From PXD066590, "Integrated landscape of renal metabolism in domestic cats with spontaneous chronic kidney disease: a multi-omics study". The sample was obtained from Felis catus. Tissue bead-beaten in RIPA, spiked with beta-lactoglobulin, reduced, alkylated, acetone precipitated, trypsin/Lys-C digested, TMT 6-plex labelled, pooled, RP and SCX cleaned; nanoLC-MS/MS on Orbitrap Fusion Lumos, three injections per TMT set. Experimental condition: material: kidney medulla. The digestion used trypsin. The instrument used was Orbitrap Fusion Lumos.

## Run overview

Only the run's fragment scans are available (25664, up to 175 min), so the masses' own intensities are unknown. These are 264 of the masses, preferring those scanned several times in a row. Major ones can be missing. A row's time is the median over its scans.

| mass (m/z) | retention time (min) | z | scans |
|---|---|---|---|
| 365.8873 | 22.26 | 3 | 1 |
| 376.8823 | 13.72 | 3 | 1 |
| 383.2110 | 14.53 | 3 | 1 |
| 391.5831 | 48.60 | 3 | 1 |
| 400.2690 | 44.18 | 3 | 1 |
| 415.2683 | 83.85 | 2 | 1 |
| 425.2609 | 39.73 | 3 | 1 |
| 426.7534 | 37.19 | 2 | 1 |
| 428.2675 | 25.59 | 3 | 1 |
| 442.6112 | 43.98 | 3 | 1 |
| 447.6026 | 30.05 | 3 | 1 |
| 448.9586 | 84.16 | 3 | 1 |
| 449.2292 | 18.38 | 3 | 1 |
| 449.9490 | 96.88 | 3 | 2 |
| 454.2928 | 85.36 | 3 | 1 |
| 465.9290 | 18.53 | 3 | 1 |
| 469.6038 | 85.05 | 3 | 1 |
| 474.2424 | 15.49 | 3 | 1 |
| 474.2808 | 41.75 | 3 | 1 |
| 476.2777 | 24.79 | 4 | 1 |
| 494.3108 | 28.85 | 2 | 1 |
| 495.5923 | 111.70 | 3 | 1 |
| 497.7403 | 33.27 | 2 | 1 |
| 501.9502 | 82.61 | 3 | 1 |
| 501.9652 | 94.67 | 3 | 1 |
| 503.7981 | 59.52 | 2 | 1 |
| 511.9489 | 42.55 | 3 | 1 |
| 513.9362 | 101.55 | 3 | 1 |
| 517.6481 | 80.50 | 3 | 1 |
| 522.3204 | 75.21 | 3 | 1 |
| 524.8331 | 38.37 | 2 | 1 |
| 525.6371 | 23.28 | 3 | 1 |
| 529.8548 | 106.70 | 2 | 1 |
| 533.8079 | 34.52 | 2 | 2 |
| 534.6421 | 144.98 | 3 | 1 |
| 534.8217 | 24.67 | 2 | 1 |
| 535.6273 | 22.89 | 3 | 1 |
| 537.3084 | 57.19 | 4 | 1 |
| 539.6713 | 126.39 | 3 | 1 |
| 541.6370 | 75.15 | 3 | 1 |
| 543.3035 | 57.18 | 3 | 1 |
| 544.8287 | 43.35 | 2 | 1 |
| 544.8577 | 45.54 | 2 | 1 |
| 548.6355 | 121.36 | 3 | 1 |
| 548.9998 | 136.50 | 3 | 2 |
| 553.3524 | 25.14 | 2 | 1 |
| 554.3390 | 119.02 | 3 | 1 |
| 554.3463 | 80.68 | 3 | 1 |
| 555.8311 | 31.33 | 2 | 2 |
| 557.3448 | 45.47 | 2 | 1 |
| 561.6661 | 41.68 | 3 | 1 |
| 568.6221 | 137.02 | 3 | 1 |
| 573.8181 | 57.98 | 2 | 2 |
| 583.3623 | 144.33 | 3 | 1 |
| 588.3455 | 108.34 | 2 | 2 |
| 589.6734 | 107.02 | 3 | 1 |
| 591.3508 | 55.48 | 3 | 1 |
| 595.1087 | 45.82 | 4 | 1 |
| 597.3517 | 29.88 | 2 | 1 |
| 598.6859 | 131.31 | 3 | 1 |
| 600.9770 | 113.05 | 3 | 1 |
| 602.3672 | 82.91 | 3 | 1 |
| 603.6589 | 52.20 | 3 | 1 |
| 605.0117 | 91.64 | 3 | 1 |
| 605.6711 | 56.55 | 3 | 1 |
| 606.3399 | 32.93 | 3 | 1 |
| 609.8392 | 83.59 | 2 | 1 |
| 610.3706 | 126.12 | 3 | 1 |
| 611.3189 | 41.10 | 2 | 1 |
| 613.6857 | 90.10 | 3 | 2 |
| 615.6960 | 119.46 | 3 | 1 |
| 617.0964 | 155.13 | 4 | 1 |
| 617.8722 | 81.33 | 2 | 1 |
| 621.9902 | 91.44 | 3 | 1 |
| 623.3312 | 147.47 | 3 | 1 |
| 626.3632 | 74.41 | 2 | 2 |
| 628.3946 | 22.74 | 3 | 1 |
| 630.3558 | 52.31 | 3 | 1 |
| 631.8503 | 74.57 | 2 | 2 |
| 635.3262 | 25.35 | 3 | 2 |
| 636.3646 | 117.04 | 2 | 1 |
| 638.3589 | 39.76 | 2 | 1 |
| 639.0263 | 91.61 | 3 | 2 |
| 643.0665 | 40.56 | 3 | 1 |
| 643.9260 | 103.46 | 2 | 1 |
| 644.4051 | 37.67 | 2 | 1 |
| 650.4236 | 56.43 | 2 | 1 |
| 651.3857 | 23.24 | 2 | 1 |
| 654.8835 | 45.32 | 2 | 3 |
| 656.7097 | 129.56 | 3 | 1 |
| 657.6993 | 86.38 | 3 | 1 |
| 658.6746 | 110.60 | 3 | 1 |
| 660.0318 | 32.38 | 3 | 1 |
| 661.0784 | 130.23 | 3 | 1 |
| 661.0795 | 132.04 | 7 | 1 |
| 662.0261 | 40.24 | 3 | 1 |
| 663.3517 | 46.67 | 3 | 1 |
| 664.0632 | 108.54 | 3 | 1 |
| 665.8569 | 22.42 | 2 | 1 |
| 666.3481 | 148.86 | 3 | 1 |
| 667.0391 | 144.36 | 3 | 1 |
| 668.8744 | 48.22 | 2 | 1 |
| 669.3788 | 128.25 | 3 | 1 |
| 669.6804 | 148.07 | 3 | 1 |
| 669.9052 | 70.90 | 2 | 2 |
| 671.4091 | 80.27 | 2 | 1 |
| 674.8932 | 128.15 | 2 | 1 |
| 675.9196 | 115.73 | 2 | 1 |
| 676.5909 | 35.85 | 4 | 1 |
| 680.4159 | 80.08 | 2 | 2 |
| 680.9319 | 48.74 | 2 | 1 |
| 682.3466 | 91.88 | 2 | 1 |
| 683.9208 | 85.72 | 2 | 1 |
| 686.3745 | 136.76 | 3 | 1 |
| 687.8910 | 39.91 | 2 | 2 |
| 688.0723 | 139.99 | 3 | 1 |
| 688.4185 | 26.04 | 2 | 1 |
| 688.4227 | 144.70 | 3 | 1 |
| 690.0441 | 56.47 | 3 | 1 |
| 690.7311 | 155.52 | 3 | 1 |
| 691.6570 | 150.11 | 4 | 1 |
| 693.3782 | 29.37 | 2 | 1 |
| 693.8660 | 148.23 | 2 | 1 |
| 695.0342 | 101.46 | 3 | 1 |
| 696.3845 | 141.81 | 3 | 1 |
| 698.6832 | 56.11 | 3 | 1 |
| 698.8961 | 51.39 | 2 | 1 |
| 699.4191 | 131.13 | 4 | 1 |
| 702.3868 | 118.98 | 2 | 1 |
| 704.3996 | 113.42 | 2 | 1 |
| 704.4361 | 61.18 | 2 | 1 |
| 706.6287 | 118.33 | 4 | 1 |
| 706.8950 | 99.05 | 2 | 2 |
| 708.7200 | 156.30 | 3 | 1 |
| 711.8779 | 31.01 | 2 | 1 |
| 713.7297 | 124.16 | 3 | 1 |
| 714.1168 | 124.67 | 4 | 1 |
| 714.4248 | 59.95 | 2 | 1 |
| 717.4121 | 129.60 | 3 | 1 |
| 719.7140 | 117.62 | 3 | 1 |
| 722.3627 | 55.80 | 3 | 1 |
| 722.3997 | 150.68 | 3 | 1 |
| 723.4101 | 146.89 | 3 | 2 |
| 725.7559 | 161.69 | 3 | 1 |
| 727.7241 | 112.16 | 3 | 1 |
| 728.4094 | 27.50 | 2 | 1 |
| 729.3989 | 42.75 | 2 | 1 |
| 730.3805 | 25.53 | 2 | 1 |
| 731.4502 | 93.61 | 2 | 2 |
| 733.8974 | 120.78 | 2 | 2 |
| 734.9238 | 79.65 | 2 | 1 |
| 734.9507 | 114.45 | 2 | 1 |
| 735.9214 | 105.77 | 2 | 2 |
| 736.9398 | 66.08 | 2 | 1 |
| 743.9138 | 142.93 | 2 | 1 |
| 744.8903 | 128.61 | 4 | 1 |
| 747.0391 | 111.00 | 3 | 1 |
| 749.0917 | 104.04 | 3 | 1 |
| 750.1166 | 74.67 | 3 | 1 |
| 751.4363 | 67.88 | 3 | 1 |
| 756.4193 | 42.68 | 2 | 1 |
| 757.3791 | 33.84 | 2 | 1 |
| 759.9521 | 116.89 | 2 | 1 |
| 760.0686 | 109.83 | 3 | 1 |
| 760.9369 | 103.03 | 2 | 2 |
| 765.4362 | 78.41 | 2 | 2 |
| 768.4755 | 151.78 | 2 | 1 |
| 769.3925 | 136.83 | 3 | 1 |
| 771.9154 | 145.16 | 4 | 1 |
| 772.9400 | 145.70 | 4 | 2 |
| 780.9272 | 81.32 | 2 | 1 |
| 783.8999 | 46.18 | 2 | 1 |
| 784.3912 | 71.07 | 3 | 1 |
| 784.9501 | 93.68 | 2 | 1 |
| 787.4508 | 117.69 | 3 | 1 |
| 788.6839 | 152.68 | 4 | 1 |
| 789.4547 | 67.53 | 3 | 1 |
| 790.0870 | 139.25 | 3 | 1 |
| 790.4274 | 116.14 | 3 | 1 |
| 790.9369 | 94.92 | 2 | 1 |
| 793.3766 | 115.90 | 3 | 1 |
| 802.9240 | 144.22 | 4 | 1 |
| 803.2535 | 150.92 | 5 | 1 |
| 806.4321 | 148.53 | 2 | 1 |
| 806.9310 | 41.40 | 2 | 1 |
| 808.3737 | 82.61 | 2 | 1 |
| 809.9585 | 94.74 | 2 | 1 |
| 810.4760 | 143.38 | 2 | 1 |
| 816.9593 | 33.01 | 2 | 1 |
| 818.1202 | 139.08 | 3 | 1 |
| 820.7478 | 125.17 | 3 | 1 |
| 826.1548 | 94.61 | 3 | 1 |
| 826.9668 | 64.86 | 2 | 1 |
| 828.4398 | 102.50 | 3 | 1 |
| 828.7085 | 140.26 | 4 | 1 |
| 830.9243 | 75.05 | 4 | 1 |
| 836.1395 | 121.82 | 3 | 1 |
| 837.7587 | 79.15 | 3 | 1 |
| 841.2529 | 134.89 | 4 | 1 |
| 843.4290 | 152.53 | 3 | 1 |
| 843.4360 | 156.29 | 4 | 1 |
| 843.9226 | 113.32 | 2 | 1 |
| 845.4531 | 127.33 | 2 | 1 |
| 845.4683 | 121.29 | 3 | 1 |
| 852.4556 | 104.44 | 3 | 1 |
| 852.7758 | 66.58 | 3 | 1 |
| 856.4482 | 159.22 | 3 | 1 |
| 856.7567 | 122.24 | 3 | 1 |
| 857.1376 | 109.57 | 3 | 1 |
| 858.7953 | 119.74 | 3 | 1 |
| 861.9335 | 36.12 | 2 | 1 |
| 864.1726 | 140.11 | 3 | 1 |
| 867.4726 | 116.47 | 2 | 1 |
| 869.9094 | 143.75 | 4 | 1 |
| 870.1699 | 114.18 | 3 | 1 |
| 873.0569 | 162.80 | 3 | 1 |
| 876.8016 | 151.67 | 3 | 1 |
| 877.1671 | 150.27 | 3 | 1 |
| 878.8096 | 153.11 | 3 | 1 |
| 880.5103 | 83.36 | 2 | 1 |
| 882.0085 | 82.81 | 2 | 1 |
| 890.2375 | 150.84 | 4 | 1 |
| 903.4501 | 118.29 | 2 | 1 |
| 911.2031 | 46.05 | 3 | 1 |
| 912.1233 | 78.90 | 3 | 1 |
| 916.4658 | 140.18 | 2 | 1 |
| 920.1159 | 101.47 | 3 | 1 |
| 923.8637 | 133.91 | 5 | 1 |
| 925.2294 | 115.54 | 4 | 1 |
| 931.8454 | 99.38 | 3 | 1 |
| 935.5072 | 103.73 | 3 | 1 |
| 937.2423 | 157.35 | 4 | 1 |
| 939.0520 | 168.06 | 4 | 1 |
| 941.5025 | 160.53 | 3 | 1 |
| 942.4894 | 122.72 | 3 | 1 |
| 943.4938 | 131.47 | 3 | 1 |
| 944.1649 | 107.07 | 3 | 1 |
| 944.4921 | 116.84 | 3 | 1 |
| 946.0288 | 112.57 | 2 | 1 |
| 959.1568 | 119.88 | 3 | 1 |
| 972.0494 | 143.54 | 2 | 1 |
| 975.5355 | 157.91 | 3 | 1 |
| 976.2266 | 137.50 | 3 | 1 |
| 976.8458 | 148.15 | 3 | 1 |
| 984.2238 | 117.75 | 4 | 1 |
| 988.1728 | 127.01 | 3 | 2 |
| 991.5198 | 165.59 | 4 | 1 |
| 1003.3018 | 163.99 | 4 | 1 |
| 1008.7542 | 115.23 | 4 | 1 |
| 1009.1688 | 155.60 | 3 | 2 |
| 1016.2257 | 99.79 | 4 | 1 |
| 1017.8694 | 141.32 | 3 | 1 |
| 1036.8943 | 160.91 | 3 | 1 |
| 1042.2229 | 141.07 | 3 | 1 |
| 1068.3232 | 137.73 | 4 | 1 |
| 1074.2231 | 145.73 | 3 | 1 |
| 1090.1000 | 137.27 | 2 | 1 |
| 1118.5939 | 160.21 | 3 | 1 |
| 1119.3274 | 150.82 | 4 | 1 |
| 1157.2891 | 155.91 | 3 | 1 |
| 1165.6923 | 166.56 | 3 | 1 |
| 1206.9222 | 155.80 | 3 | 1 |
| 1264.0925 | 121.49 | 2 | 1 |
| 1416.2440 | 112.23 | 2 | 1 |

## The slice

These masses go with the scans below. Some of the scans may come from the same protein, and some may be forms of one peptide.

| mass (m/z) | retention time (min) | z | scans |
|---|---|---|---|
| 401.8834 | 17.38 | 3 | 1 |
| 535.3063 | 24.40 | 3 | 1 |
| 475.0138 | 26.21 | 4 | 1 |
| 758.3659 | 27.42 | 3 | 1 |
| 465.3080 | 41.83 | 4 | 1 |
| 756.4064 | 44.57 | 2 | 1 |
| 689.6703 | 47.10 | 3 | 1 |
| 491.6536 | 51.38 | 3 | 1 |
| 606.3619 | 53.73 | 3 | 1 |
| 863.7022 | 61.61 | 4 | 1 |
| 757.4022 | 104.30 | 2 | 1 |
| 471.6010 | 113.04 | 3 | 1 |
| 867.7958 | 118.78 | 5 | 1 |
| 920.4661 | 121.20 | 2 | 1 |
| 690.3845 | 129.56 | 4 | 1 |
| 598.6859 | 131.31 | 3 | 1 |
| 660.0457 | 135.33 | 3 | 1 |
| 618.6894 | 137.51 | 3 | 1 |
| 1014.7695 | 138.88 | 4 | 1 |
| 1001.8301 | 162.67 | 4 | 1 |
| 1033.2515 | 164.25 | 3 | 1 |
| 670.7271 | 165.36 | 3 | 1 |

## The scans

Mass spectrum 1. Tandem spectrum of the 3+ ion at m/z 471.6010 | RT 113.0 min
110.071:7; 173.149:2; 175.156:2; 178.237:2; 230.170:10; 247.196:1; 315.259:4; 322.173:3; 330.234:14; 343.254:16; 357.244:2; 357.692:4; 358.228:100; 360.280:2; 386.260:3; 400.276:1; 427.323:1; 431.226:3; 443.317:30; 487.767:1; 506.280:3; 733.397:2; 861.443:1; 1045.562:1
Top candidate: (tmt)-FEHAFLAHVI
Confidence: strong
Alternatives: n/a
From: ATP synthase subunit alpha (ATP5F1A, A0ABI7YD11)
Interpreted peaks: 110.071 is imm(H), 230.170 is tag ion, 322.173 is b_3++, 357.692 is b_4++, 431.226 is b_5++, 487.767 is b_6++, 506.280 is b_2, 861.443 is b_5, 1045.562 is b_7

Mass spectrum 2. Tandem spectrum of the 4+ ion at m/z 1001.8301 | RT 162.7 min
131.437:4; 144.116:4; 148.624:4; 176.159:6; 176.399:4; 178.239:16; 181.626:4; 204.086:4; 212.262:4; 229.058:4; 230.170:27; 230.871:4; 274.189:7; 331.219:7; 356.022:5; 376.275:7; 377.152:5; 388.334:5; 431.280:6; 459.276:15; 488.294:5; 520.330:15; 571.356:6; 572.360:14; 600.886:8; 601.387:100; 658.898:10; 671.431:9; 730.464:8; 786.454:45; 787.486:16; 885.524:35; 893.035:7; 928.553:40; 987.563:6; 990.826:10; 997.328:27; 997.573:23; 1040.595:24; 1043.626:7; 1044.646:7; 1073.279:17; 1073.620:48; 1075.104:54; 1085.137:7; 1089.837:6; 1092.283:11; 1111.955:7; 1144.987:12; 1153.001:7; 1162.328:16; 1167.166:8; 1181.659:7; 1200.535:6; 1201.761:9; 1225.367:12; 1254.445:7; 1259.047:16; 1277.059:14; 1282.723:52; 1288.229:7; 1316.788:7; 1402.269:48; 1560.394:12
Top candidate: (tmt)-TGAIVDVPVGEELLGRVVDALGNAIDGK(tmt)GPIGSK(tmt)
Confidence: very strong
Alternatives: n/a
From: ATP synthase subunit alpha (ATP5F1A, A0ABI7YD11)
Interpreted peaks: 230.170 is tag ion, 331.219 is b_1, 376.275 is y_1, 431.280 is a_3, 459.276 is b_3, 520.330 is y_3, 572.360 is b_4, 601.387 is y_8++, 658.898 is y_9++, 671.431 is b_5, 730.464 is y_5, 786.454 is b_6, 787.486 is y_6, 885.524 is b_7, 893.035 is y_14++, 928.553 is y_15++, 997.328 is parent-H2O++++, 997.573 is parent-NH3++++, 1040.595 is y_27+++, 1073.279 is b_28+++, 1073.620 is y_28+++, 1075.104 is b_19++, 1085.137 is y_18++, 1092.283 is b_29+++, 1111.955 is y_29+++, 1144.987 is y_30+++, 1162.328 is b_31+++, 1167.166 is b_21++, 1201.761 is y_8, 1225.367 is y_33+++, 1316.788 is y_9, 1402.269 is b_26++, 1560.394 is y_27++

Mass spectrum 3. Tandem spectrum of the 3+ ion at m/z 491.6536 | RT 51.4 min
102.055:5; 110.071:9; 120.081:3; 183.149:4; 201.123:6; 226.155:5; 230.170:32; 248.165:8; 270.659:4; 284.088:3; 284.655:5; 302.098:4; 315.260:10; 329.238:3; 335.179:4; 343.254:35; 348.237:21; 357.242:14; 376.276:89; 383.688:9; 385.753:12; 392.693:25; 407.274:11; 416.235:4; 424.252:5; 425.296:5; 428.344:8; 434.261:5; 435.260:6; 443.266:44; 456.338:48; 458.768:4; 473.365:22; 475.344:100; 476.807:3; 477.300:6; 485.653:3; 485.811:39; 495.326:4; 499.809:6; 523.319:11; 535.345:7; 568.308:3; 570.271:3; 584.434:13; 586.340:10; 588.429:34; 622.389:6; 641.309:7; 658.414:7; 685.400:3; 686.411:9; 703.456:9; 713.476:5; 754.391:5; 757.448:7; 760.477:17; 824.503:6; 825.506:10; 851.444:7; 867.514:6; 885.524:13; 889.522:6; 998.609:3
Top candidate: LIK(tmt)EGDIVK(tmt)
Confidence: very strong
Alternatives: n/a
From: ATP synthase subunit alpha (ATP5F1A, A0ABI7YD11)
Interpreted peaks: 102.055 is imm(E), 230.170 is tag ion, 284.088 is EGD-H2O internal, 302.098 is EGD internal, 348.237 is b_4-H2O++, 357.242 is b_4++, 376.276 is y_1, 385.753 is b_5++, 434.261 is b_6-H2O++, 443.266 is b_6++, 475.344 is y_2, 485.653 is parent-H2O+++, 499.809 is b_7++, 584.434 is b_3, 588.429 is y_3, 703.456 is y_4, 713.476 is b_4, 760.477 is y_5, 867.514 is b_6-H2O, 885.524 is b_6, 889.522 is y_6, 998.609 is b_7

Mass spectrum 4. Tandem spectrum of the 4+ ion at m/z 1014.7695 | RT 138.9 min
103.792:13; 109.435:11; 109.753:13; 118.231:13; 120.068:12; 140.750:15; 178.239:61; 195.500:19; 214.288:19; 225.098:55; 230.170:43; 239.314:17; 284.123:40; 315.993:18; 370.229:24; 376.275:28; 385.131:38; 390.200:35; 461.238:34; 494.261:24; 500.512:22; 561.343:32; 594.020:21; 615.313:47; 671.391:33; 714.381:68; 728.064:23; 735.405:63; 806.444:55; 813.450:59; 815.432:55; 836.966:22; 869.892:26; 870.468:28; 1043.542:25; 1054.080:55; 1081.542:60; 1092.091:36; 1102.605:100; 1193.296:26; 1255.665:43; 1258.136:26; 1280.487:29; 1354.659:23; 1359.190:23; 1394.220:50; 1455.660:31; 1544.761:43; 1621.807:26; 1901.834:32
Top candidate: (tmt)-C(cam)APGVVGPTEADIDFDIIRNDNDTFTVK(tmt)YTPR picked at isotope +1
Confidence: strong
Alternatives: n/a
From: Calponin-homology (CH) domain-containing protein (FLNA, A0ABI7VSR4)
Interpreted peaks: 230.170 is tag ion, 390.200 is b_1, 461.238 is b_2, 615.313 is b_4, 671.391 is y_9++, 714.381 is b_5, 728.064 is y_16+++, 813.450 is b_6, 815.432 is y_18+++, 870.468 is b_7, 1081.542 is y_26+++, 1394.220 is y_21++, 1544.761 is y_24++, 1621.807 is y_26++

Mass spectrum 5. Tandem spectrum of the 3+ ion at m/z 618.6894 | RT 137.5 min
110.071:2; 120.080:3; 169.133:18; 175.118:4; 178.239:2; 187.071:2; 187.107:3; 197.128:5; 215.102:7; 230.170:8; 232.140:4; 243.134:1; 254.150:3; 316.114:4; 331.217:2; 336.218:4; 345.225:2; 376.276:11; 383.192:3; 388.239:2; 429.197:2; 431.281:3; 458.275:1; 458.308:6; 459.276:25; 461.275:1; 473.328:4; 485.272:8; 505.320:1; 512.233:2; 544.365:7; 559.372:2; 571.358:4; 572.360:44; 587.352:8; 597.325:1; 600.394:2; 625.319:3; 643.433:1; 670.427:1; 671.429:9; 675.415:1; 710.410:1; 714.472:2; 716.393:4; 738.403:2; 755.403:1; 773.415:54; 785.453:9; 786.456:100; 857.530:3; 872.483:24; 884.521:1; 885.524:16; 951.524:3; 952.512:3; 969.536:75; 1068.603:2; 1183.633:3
Relative to scan 2, this peptide measures about 2150.24 Da lighter. Recurring here: scan 2's b_1, b_3, b_4, b_5, b_6 and b_7. Shifted by that mass, divided by the ion's charge: that scan's y_27++ to 485.272 (y_9++ here).
Top candidate: (tmt)-TGAIVDVPVGEELLGR
Confidence: very strong
Alternatives: n/a
From: ATP synthase subunit alpha (ATP5F1A, A0ABI7YD11)
Interpreted peaks: 169.133 is VP-CO internal, 175.118 is y_1, 187.071 is GE internal, 187.107 is VD-CO internal, 197.128 is VP internal, 215.102 is VD internal, 230.170 is tag ion, 232.140 is y_2, 243.134 is EL internal, 254.150 is PVG internal, 316.114 is GEE internal, 331.217 is b_1, 345.225 is y_3, 383.192 is PVGE internal, 388.239 is b_2, 429.197 is GEEL internal, 431.281 is a_3, 458.308 is y_4, 459.276 is b_3, 485.272 is y_9++, 512.233 is PVGEE internal, 544.365 is a_4, 572.360 is b_4, 587.352 is y_5, 625.319 is PVGEEL internal, 643.433 is a_5, 671.429 is b_5, 716.393 is y_6, 755.403 is y_7-H2O, 773.415 is y_7, 786.456 is b_6, 857.530 is a_7, 872.483 is y_8, 885.524 is b_7, 951.524 is y_9-H2O, 952.512 is y_9-NH3, 969.536 is y_9, 1068.603 is y_10, 1183.633 is y_11

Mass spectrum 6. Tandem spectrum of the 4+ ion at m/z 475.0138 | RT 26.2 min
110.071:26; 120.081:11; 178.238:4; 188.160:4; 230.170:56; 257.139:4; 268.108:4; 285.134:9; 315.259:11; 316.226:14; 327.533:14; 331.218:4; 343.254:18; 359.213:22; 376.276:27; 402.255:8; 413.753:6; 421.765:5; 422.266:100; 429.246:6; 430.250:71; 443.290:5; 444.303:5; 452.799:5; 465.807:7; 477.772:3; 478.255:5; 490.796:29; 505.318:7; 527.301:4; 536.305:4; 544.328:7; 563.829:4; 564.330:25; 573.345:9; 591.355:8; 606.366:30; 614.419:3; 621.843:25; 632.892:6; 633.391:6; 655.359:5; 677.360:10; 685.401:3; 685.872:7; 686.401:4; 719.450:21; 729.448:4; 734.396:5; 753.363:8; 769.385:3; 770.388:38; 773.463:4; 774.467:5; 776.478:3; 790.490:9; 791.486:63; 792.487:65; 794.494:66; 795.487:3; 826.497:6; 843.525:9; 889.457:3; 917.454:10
Top candidate: (tmt)-EAPQDFHPDRVK(tmt)
Confidence: very strong
Alternatives: n/a
From: Calponin-homology (CH) domain-containing protein (FLNA, A0ABI7VSR4)
Interpreted peaks: 110.071 is imm(H), 120.081 is imm(F), 230.170 is tag ion, 257.139 is FH-CO internal, 285.134 is FH internal, 316.226 is y_3++, 327.533 is y_6+++, 331.218 is a_1, 359.213 is b_1, 376.276 is y_1, 402.255 is a_2, 413.753 is y_5-NH3++, 422.266 is y_5++, 430.250 is b_2, 490.796 is y_6++, 527.301 is b_3, 564.330 is y_7++, 614.419 is y_3-NH3, 621.843 is y_8++, 655.359 is b_4, 677.360 is y_9-NH3++, 685.872 is y_9++, 729.448 is y_4-NH3, 734.396 is y_10++, 753.363 is b_5-NH3, 770.388 is b_5, 826.497 is y_5-NH3, 843.525 is y_5, 889.457 is a_6, 917.454 is b_6

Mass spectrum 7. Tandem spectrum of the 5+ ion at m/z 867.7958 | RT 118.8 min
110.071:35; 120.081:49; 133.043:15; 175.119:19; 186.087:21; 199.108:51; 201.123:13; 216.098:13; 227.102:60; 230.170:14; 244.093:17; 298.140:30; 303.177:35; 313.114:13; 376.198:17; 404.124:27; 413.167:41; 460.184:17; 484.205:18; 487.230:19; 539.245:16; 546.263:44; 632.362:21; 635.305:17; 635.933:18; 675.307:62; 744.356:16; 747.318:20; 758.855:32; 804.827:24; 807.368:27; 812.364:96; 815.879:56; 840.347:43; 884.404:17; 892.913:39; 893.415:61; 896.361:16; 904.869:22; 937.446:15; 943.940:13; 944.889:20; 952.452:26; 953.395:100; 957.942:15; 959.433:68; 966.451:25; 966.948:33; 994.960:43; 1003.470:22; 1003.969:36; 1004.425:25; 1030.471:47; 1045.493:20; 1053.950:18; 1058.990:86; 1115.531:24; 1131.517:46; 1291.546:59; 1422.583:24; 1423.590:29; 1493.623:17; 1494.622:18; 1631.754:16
Top candidate: not identified

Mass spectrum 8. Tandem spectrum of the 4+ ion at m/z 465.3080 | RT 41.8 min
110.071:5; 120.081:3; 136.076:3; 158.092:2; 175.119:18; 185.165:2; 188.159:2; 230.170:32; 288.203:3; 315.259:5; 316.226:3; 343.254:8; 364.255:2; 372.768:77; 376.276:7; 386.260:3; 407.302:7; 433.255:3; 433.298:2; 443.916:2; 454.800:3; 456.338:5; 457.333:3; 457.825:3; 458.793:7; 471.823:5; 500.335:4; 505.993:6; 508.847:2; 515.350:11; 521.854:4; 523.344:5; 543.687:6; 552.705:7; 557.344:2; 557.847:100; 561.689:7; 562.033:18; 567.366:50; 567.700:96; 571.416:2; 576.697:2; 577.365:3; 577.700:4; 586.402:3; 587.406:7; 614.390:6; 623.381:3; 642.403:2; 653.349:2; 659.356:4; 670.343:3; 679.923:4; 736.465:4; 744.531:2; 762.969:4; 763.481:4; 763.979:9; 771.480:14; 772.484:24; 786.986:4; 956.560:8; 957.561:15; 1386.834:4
Top candidate: (tmt)-LIK(tmt)EGDIVK(tmt)R
Confidence: very strong
Alternatives: n/a
From: ATP synthase subunit alpha (ATP5F1A, A0ABI7YD11)
Interpreted peaks: 158.092 is y_1-NH3, 175.119 is y_1, 230.170 is tag ion, 315.259 is a_1, 316.226 is y_3++, 343.254 is b_1, 364.255 is y_4-NH3++, 372.768 is y_4++, 407.302 is b_3++, 456.338 is b_2, 457.333 is VK(tmt) internal, 458.793 is y_6++, 471.823 is b_4++, 500.335 is b_5++, 505.993 is y_9+++, 515.350 is y_2-NH3, 557.847 is b_6++, 562.033 is b_9+++, 614.390 is b_7++, 659.356 is K(tmt)EGD internal, 744.531 is y_4

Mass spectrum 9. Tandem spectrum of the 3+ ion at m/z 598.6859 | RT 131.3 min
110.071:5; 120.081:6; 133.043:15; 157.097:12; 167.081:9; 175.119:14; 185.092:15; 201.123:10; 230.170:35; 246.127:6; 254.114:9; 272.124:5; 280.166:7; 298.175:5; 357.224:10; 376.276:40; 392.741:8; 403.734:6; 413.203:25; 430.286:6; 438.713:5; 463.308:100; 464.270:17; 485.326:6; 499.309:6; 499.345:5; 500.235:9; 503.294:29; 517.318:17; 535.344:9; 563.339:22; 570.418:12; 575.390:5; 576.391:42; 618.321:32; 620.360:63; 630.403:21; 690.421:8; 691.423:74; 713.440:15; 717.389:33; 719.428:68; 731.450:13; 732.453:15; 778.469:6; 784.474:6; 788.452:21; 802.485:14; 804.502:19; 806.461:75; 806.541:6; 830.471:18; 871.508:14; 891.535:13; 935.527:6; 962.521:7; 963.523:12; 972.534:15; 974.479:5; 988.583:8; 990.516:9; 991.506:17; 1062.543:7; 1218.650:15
Top candidate: (tmt)-FSVGVSPSLDLSK(tmt)
Confidence: very strong
Alternatives: n/a
From: Calponin-homology (CH) domain-containing protein (FLNA, A0ABI7VSR4)
Interpreted peaks: 120.081 is imm(F), 157.097 is VG internal, 167.081 is SP-H2O internal, 185.092 is SP internal, 201.123 is SL internal, 230.170 is tag ion, 254.114 is SPS-H2O internal, 272.124 is SPS internal, 280.166 is PSL-H2O internal, 298.175 is PSL internal, 376.276 is y_1, 413.203 is PSLD internal, 463.308 is y_2, 464.270 is b_2, 535.344 is a_3, 563.339 is b_3, 576.391 is y_3, 620.360 is b_4, 691.423 is y_4, 719.428 is b_5, 778.469 is a_6, 788.452 is b_6-H2O, 804.502 is y_5, 806.461 is b_6, 891.535 is y_6, 972.534 is b_8-H2O, 988.583 is y_7, 1218.650 is b_10

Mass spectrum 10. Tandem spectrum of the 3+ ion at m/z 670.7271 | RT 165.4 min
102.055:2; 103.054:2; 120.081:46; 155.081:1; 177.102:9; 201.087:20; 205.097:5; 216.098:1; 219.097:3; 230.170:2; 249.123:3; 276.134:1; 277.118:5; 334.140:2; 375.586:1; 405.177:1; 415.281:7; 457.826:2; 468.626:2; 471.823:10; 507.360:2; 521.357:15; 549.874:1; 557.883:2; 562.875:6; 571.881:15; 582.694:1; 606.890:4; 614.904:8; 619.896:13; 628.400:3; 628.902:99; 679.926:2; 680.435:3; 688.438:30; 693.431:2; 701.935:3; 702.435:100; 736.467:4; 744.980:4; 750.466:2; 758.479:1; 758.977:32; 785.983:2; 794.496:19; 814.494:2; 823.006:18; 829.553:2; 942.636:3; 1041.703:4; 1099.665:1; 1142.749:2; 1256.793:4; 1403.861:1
Top candidate: (tmt)-LK(tmt)EIVTNFLAGFEA
Confidence: very strong
Alternatives: n/a
From: ATP synthase subunit alpha (ATP5F1A, A0ABI7YD11)
Interpreted peaks: 102.055 is imm(E), 120.081 is imm(F), 177.102 is GF-CO internal, 201.087 is y_2-H2O, 205.097 is GF internal, 216.098 is TN internal, 219.097 is y_2, 230.170 is tag ion, 249.123 is FE-CO internal, 276.134 is AGF internal, 277.118 is FE internal, 334.140 is GFE internal, 405.177 is y_4-H2O, 415.281 is b_3++, 471.823 is b_4++, 521.357 is b_5++, 562.875 is b_6-H2O++, 571.881 is b_6++, 619.896 is b_7-H2O++, 628.902 is b_7++, 693.431 is b_8-H2O++, 702.435 is b_8++, 750.466 is b_9-NH3++, 758.977 is b_9++, 785.983 is b_10-NH3++, 794.496 is b_10++, 814.494 is b_11-NH3++, 823.006 is b_11++, 829.553 is b_3, 942.636 is b_4, 1041.703 is b_5, 1142.749 is b_6, 1256.793 is b_7, 1403.861 is b_8

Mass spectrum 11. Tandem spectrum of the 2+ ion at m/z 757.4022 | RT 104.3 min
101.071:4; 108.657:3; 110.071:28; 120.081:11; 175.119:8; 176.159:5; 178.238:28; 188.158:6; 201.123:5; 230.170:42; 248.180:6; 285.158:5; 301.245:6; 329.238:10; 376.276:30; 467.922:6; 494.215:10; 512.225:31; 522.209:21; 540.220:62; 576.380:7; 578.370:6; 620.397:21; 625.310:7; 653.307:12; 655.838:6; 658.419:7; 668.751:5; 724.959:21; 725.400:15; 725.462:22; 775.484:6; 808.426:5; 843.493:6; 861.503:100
Top candidate: unassigned

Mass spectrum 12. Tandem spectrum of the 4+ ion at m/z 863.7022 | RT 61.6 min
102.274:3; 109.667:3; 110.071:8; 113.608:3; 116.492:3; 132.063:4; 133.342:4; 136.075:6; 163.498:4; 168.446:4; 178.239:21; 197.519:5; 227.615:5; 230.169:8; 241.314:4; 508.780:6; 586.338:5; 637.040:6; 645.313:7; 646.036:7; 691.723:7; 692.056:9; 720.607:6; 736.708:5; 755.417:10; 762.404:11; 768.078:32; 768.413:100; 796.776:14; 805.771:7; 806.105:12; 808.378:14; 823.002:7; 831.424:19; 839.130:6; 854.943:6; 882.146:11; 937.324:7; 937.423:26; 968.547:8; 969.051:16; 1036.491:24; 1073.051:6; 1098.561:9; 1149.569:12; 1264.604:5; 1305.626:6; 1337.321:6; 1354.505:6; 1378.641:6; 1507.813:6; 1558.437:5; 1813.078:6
Top candidate: (tmt)-VK(tmt)ETQK(tmt)ENYEHNDLVEYVC(cam)NPR
Confidence: strong
Alternatives: n/a
From: Sushi domain-containing protein (CFH, A0ABI7ZF47)
Interpreted peaks: 110.071 is imm(H), 136.075 is imm(Y), 230.169 is tag ion, 645.313 is y_5, 692.056 is b_11+++, 768.413 is b_13+++, 806.105 is b_14+++, 808.378 is y_6, 823.002 is b_8++, 839.130 is b_15+++, 882.146 is b_16+++, 937.423 is y_7, 969.051 is b_10++, 1036.491 is y_8, 1149.569 is y_9, 1264.604 is y_10, 1378.641 is y_11

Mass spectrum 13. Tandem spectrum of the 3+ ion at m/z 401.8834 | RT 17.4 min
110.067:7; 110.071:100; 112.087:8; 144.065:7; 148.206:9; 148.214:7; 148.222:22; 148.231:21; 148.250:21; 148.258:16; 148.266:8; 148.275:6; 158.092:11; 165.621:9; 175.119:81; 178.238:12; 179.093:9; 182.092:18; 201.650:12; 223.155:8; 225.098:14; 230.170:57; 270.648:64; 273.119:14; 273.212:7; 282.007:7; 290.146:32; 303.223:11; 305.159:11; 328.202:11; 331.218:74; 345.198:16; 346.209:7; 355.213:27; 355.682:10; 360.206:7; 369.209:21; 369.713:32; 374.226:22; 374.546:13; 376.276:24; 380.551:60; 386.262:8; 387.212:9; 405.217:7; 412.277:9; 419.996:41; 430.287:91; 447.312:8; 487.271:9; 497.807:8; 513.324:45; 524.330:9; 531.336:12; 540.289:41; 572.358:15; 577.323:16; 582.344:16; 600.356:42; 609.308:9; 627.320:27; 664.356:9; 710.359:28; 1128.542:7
Top candidate: (tmt)-TVM(ox)SHIDR
Confidence: very strong
Alternatives: n/a
From: N-acetyltaurine hydrolase (PTER, A0ABI7YS32)
Interpreted peaks: 110.071 is imm(H), 112.087 is imm(R-NH3), 158.092 is y_1-NH3, 175.119 is y_1, 225.098 is SH internal, 230.170 is tag ion, 270.648 is y_4++, 273.119 is y_2-NH3, 290.146 is y_2, 303.223 is a_1, 305.159 is y_5-H2O++, 331.218 is b_1, 380.551 is parent-CH4SO+++, 412.277 is b_2-H2O, 430.287 is b_2, 513.324 is b_3-CH4SO, 540.289 is y_4, 577.323 is b_3, 600.356 is b_4-CH4SO, 609.308 is y_5-H2O, 627.320 is y_5, 664.356 is b_4, 710.359 is y_6-CH4SO

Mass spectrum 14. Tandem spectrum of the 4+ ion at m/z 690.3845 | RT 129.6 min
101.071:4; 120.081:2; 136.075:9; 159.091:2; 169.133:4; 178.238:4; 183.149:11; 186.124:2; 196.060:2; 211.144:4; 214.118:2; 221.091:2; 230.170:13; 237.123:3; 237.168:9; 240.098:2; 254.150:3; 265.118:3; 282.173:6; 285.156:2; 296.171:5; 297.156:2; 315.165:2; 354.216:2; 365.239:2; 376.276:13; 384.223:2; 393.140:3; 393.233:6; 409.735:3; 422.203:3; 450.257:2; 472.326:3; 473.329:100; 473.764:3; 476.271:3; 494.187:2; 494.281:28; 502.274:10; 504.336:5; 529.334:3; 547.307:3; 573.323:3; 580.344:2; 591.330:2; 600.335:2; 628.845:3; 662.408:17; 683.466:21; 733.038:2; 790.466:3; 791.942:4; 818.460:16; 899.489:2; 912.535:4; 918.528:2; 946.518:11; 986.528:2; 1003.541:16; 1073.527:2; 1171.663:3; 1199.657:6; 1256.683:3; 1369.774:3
Top candidate: (tmt)-YTPVQQGPVGINVTYGGDPIPK(tmt)
Confidence: very strong
Alternatives: n/a
From: Calponin-homology (CH) domain-containing protein (FLNA, A0ABI7VSR4)
Interpreted peaks: 101.071 is imm(Q), 136.075 is imm(Y), 183.149 is PI-CO internal, 186.124 is NV-CO internal, 211.144 is PI internal, 214.118 is NV internal, 221.091 is YG internal, 230.170 is tag ion, 237.123 is TY-CO internal, 237.168 is y_2++, 254.150 is GPV internal, 265.118 is TY internal, 285.156 is GIN internal, 297.156 is NVT-H2O internal, 315.165 is NVT internal, 365.239 is a_1, 376.276 is y_1, 384.223 is VGIN internal, 393.140 is YGGD internal, 393.233 is b_1, 473.329 is y_2, 476.271 is b_2-H2O, 494.281 is b_2, 573.323 is b_3-H2O, 580.344 is PVGINV internal, 591.330 is b_3, 683.466 is y_4, 790.466 is a_5, 818.460 is b_5, 912.535 is y_7, 918.528 is a_6, 946.518 is b_6, 1003.541 is b_7, 1171.663 is a_9, 1199.657 is b_9, 1256.683 is b_10, 1369.774 is b_11

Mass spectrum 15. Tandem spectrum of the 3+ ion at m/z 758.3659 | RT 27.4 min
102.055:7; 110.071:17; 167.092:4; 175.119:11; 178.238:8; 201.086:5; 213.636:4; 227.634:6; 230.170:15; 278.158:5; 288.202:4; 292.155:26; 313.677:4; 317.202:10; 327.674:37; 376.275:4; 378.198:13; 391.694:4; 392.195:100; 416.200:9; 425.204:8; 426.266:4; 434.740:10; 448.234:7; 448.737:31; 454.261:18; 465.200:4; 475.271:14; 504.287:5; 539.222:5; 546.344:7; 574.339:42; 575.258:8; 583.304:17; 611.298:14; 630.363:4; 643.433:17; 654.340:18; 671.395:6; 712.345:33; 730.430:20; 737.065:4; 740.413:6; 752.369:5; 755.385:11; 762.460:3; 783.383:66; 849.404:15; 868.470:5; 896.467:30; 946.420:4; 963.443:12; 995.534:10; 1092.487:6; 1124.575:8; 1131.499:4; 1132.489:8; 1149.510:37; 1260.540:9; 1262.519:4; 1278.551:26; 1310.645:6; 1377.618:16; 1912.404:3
Top candidate: (tmt)-SHEAEIVEGENHTYC(cam)IR
Confidence: very strong
Alternatives: n/a
From: Calponin-homology (CH) domain-containing protein (FLNA, A0ABI7VSR4)
Interpreted peaks: 102.055 is imm(E), 110.071 is imm(H), 175.119 is y_1, 201.086 is EA internal, 227.634 is b_2++, 230.170 is tag ion, 288.202 is y_2, 292.155 is b_3++, 317.202 is b_1, 327.674 is b_4++, 392.195 is b_5++, 416.200 is y_6-H2O++, 425.204 is y_6++, 426.266 is a_2, 448.234 is y_3, 448.737 is b_6++, 454.261 is b_2, 575.258 is y_9++, 583.304 is b_3, 611.298 is y_4, 654.340 is b_4, 712.345 is y_5, 755.385 is a_5, 783.383 is b_5, 849.404 is y_6, 868.470 is a_6, 896.467 is b_6, 946.420 is y_7-NH3, 963.443 is y_7, 995.534 is b_7, 1092.487 is y_8, 1124.575 is b_8, 1131.499 is y_9-H2O, 1132.489 is y_9-NH3, 1149.510 is y_9, 1260.540 is y_10-H2O, 1278.551 is y_10, 1310.645 is b_10, 1377.618 is y_11

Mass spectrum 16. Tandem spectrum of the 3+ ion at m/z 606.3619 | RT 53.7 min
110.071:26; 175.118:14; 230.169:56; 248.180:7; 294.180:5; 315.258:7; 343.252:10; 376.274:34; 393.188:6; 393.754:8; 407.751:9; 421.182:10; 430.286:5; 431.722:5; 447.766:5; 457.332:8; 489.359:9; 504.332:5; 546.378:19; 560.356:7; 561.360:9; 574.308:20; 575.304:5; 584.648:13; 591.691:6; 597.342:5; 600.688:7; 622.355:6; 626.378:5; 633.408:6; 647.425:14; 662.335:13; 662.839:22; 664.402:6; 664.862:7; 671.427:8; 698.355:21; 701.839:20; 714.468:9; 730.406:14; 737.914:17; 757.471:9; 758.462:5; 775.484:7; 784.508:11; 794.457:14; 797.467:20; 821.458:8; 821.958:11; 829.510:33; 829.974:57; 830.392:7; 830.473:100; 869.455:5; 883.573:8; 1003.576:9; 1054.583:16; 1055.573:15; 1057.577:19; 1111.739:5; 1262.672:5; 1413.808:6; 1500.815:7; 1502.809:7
Top candidate: (tmt)-ISVREPMQTGIK(tmt)
Confidence: very strong
Alternatives: n/a
From: ATP synthase subunit alpha (ATP5F1A, A0ABI7YD11)
Interpreted peaks: 230.169 is tag ion, 315.258 is a_1, 343.252 is b_1, 376.274 is y_1, 407.751 is b_5++, 430.286 is b_2, 447.766 is b_6-NH3++, 489.359 is y_2, 546.378 is y_3, 600.688 is parent-NH3+++, 647.425 is y_4, 664.862 is b_10++, 737.914 is y_11++, 757.471 is y_5-H2O, 758.462 is y_5-NH3, 775.484 is y_5, 797.467 is b_5-NH3, 1003.576 is y_7

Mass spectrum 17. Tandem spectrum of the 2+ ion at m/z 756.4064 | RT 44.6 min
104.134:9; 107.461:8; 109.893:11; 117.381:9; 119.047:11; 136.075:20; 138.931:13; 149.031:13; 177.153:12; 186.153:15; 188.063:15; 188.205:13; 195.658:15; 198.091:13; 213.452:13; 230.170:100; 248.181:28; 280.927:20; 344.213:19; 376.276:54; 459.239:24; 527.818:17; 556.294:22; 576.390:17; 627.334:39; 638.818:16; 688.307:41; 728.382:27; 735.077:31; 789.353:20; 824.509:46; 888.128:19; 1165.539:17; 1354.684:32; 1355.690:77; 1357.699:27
Top candidate: (tmt)-NDNDTFTVK(tmt)
Confidence: very strong
Alternatives: n/a
From: Calponin-homology (CH) domain-containing protein (FLNA, A0ABI7VSR4)
Interpreted peaks: 230.170 is tag ion, 344.213 is b_1, 376.276 is y_1, 459.239 is b_2, 576.390 is y_3, 688.307 is b_4, 789.353 is b_5, 824.509 is y_5

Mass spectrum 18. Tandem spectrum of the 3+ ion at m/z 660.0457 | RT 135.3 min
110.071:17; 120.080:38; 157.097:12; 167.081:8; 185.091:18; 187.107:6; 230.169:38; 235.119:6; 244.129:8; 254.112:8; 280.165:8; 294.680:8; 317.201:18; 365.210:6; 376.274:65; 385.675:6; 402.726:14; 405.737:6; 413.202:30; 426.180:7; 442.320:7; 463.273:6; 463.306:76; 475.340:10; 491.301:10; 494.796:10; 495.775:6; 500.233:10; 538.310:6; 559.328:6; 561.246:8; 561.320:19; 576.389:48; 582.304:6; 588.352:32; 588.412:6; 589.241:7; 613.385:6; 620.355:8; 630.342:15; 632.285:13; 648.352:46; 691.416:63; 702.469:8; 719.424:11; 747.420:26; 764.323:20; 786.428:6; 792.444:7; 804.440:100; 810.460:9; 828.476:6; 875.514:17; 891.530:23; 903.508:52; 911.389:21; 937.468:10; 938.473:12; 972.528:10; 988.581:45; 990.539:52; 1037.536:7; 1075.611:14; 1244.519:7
Relative to scan 9, this peptide measures about 184.08 Da heavier. The peaks in common include scan 9's y_1, y_2, y_3, y_4, y_6 and y_7. Moved by the same mass: that scan's b_2 to 648.352 (b_4 here), b_3 to 747.420 (b_5 here), b_4 to 804.440 (b_6 here), b_5 to 903.508 (b_7 here), b_6 to 990.539 (b_8 here).
Top candidate: (tmt)-SPFSVGVSPSLDLSK(tmt)
Confidence: very strong
Alternatives: n/a
From: Calponin-homology (CH) domain-containing protein (FLNA, A0ABI7VSR4)
Interpreted peaks: 120.080 is imm(F), 157.097 is VG internal, 167.081 is SP-H2O internal, 185.091 is SP internal, 187.107 is SV internal, 230.169 is tag ion, 244.129 is SVG internal, 317.201 is b_1, 376.274 is y_1, 413.202 is PSLD internal, 463.306 is y_2, 494.796 is y_7++, 538.310 is y_8++, 561.320 is b_3, 576.389 is y_3, 620.355 is a_4, 630.342 is b_4-H2O, 648.352 is b_4, 691.416 is y_4, 719.424 is a_5, 747.420 is b_5, 786.428 is b_6-H2O, 804.440 is b_6, 875.514 is a_7, 891.530 is y_6, 903.508 is b_7, 972.528 is b_8-H2O, 988.581 is y_7, 990.539 is b_8, 1075.611 is y_8

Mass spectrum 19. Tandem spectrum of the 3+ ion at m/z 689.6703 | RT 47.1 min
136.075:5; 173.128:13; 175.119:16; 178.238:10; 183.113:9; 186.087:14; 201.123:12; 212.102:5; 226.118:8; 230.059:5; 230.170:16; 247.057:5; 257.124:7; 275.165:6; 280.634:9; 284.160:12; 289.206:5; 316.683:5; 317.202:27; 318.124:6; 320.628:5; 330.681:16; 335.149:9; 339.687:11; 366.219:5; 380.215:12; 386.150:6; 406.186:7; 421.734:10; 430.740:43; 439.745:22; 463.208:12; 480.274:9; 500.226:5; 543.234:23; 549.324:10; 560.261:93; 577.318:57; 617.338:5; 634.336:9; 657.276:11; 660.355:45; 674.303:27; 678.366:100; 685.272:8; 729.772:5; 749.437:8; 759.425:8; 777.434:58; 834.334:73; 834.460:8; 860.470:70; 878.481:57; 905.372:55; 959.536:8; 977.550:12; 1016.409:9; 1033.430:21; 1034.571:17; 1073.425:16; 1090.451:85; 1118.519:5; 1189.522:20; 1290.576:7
Top candidate: (tmt)-SPYTVTVGQAC(cam)NPGAC(cam)R
Confidence: very strong
Alternatives: n/a
From: Calponin-homology (CH) domain-containing protein (FLNA, A0ABI7VSR4)
Interpreted peaks: 136.075 is imm(Y), 173.128 is TV-CO internal, 175.119 is y_1, 183.113 is TV-H2O internal, 186.087 is GQ internal, 201.123 is TV internal, 212.102 is NP internal, 226.118 is PGA internal, 230.170 is tag ion, 257.124 is GQA internal, 280.634 is y_5++, 289.206 is a_1, 317.202 is b_1, 318.124 is y_2-NH3, 335.149 is y_2, 386.150 is PGAC(cam) internal, 406.186 is y_3, 463.208 is y_4, 543.234 is y_5-NH3, 549.324 is a_3, 560.261 is y_5, 577.318 is b_3, 657.276 is y_6-NH3, 660.355 is b_4-H2O, 674.303 is y_6, 678.366 is b_4, 749.437 is a_5, 759.425 is b_5-H2O, 777.434 is b_5, 834.334 is y_7, 860.470 is b_6-H2O, 878.481 is b_6, 905.372 is y_8, 959.536 is b_7-H2O, 977.550 is b_7, 1016.409 is y_9-NH3, 1033.430 is y_9, 1034.571 is b_8, 1073.425 is y_10-NH3, 1090.451 is y_10, 1189.522 is y_11, 1290.576 is y_12

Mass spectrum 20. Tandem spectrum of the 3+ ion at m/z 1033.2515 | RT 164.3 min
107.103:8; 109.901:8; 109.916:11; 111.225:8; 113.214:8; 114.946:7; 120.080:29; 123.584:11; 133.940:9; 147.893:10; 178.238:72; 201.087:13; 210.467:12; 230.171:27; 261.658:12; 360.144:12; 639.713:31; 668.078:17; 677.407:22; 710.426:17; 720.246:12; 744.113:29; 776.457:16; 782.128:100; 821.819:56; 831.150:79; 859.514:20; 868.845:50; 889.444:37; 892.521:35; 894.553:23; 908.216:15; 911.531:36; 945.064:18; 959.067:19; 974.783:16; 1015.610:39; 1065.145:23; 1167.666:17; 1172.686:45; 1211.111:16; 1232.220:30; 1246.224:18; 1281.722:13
Against scan 10, the neutral mass is about 1087.57 Da heavier. Shifted by that mass, divided by the ion's charge: scan 10's b_3++ to 959.067 (b_11++ here), b_4++ to 1015.610 (b_12++ here), b_5++ to 1065.145 (b_13++ here), b_7++ to 1172.686 (b_15++ here), b_8++ to 1246.224 (b_16++ here).
Top candidate: (tmt)-ISEQSDAK(tmt)LK(tmt)EIVTNFLAGFEA
Confidence: strong
Alternatives: n/a
From: ATP synthase subunit alpha (ATP5F1A, A0ABI7YD11)
Interpreted peaks: 120.080 is imm(F), 201.087 is y_2-H2O, 230.171 is tag ion, 889.444 is b_6, 894.553 is b_10++, 959.067 is b_11++, 1015.610 is b_12++, 1065.145 is b_13++, 1172.686 is b_15++, 1246.224 is b_16++

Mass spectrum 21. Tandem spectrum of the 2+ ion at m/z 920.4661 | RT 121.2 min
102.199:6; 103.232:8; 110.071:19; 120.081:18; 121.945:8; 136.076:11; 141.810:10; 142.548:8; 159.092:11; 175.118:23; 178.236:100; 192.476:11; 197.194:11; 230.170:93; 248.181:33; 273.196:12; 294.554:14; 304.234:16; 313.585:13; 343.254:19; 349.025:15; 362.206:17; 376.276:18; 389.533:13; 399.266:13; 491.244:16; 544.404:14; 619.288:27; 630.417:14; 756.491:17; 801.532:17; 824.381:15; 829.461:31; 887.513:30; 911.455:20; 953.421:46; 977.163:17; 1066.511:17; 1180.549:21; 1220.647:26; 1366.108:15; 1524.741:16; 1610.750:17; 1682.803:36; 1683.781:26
Top candidate: (tmt)-C(cam)TEGFEINGPAFIR
Confidence: very strong
Alternatives: n/a
From: Sushi domain-containing protein (CFH, A0ABI7ZF47)
Interpreted peaks: 120.081 is imm(F), 175.118 is y_1, 230.170 is tag ion, 362.206 is a_1, 491.244 is b_2, 824.381 is b_5, 887.513 is y_8, 911.455 is parent-H2O++, 953.421 is b_6, 1066.511 is b_7, 1180.549 is b_8, 1220.647 is y_11

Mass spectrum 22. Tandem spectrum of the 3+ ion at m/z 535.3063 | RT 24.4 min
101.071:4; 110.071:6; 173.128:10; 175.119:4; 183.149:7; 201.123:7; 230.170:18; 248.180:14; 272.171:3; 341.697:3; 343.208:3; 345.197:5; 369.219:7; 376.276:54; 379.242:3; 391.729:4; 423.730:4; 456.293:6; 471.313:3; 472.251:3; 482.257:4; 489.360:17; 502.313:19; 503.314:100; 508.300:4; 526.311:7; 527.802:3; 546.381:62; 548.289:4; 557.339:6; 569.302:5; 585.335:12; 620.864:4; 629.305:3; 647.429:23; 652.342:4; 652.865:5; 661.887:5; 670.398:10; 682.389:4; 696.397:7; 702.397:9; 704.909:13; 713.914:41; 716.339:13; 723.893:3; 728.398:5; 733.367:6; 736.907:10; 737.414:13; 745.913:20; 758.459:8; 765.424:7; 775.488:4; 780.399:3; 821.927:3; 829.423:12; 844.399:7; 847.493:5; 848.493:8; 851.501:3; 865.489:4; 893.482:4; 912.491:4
Compared with scan 16, the neutral mass is about 213.17 Da lighter. Shared peaks include scan 16's y_1, y_2, y_3, y_4 and y_5.
Top candidate: ISVREPM(ox)QTGIK(tmt)
Confidence: very strong
Alternatives: n/a
From: ATP synthase subunit alpha (ATP5F1A, A0ABI7YD11)
Interpreted peaks: 101.071 is imm(Q), 173.128 is a_2, 201.123 is b_2, 230.170 is tag ion, 341.697 is b_6++, 343.208 is SVR internal, 376.276 is y_1, 379.242 is y_5-H2O++, 456.293 is b_4, 472.251 is SVRE internal, 489.360 is y_2, 546.381 is y_3, 557.339 is a_5, 585.335 is b_5, 620.864 is y_9-CH4SO++, 647.429 is y_4, 652.865 is y_9++, 670.398 is y_10-CH4SO++, 682.389 is b_6, 702.397 is y_10++, 713.914 is y_11-CH4SO++, 736.907 is y_11-H2O++, 737.414 is y_11-H2O++ isotope, 745.913 is y_11++, 758.459 is y_5-NH3, 765.424 is b_7-CH4SO, 775.488 is y_5, 829.423 is b_7, 893.482 is b_8-CH4SO

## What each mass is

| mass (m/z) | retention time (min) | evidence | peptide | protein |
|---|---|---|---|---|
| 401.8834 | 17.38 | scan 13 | (tmt)-TVM(ox)SHIDR | PTER |
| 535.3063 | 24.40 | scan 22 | ISVREPM(ox)QTGIK(tmt) | ATP5F1A |
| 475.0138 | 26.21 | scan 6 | (tmt)-EAPQDFHPDRVK(tmt) | FLNA |
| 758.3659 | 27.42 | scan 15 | (tmt)-SHEAEIVEGENHTYC(cam)IR | FLNA |
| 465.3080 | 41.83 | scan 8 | (tmt)-LIK(tmt)EGDIVK(tmt)R | ATP5F1A |
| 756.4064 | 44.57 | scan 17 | (tmt)-NDNDTFTVK(tmt) | FLNA |
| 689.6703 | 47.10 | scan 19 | (tmt)-SPYTVTVGQAC(cam)NPGAC(cam)R | FLNA |
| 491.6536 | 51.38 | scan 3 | LIK(tmt)EGDIVK(tmt) | ATP5F1A |
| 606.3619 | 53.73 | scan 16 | (tmt)-ISVREPMQTGIK(tmt) | ATP5F1A |
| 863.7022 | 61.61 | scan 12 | (tmt)-VK(tmt)ETQK(tmt)ENYEHNDLVEYVC(cam)NPR | CFH |
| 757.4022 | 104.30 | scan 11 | not assigned | - |
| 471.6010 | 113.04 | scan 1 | (tmt)-FEHAFLAHVI | ATP5F1A |
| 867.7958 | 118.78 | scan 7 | not assigned | - |
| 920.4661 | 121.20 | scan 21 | (tmt)-C(cam)TEGFEINGPAFIR | CFH |
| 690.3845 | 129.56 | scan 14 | (tmt)-YTPVQQGPVGINVTYGGDPIPK(tmt) | FLNA |
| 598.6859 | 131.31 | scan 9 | (tmt)-FSVGVSPSLDLSK(tmt) | FLNA |
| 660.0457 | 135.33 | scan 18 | (tmt)-SPFSVGVSPSLDLSK(tmt) | FLNA |
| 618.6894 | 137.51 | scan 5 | (tmt)-TGAIVDVPVGEELLGR | ATP5F1A |
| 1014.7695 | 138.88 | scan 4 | (tmt)-C(cam)APGVVGPTEADIDFDIIRNDNDTFTVK(tmt)YTPR picked at isotope +1 | FLNA |
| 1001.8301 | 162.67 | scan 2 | (tmt)-TGAIVDVPVGEELLGRVVDALGNAIDGK(tmt)GPIGSK(tmt) | ATP5F1A |
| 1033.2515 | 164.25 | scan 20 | (tmt)-ISEQSDAK(tmt)LK(tmt)EIVTNFLAGFEA | ATP5F1A |
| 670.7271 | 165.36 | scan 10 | (tmt)-LK(tmt)EIVTNFLAGFEA | ATP5F1A |

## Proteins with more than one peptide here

- Scans 1, 2, 3, 5, 8, 10, 16, 20 and 22: 8 peptides of ATP synthase subunit alpha (ATP5F1A, A0ABI7YD11). These scans cover residues 124-167, 183-194, 507-516 and 532-553 of its 553 residues.
- Scans 4, 6, 9, 14, 15, 17, 18 and 19: 8 peptides of Calponin-homology (CH) domain-containing protein (FLNA, A0ABI7VSR4). These scans cover residues 468-484, 665-676, 810-841, 937-973 and 2185-2201 of its 2647 residues.
- Scans 12 and 21: 2 peptides of Sushi domain-containing protein (CFH, A0ABI7ZF47). These scans cover residues 640-661 and 966-979 of its 1181 residues.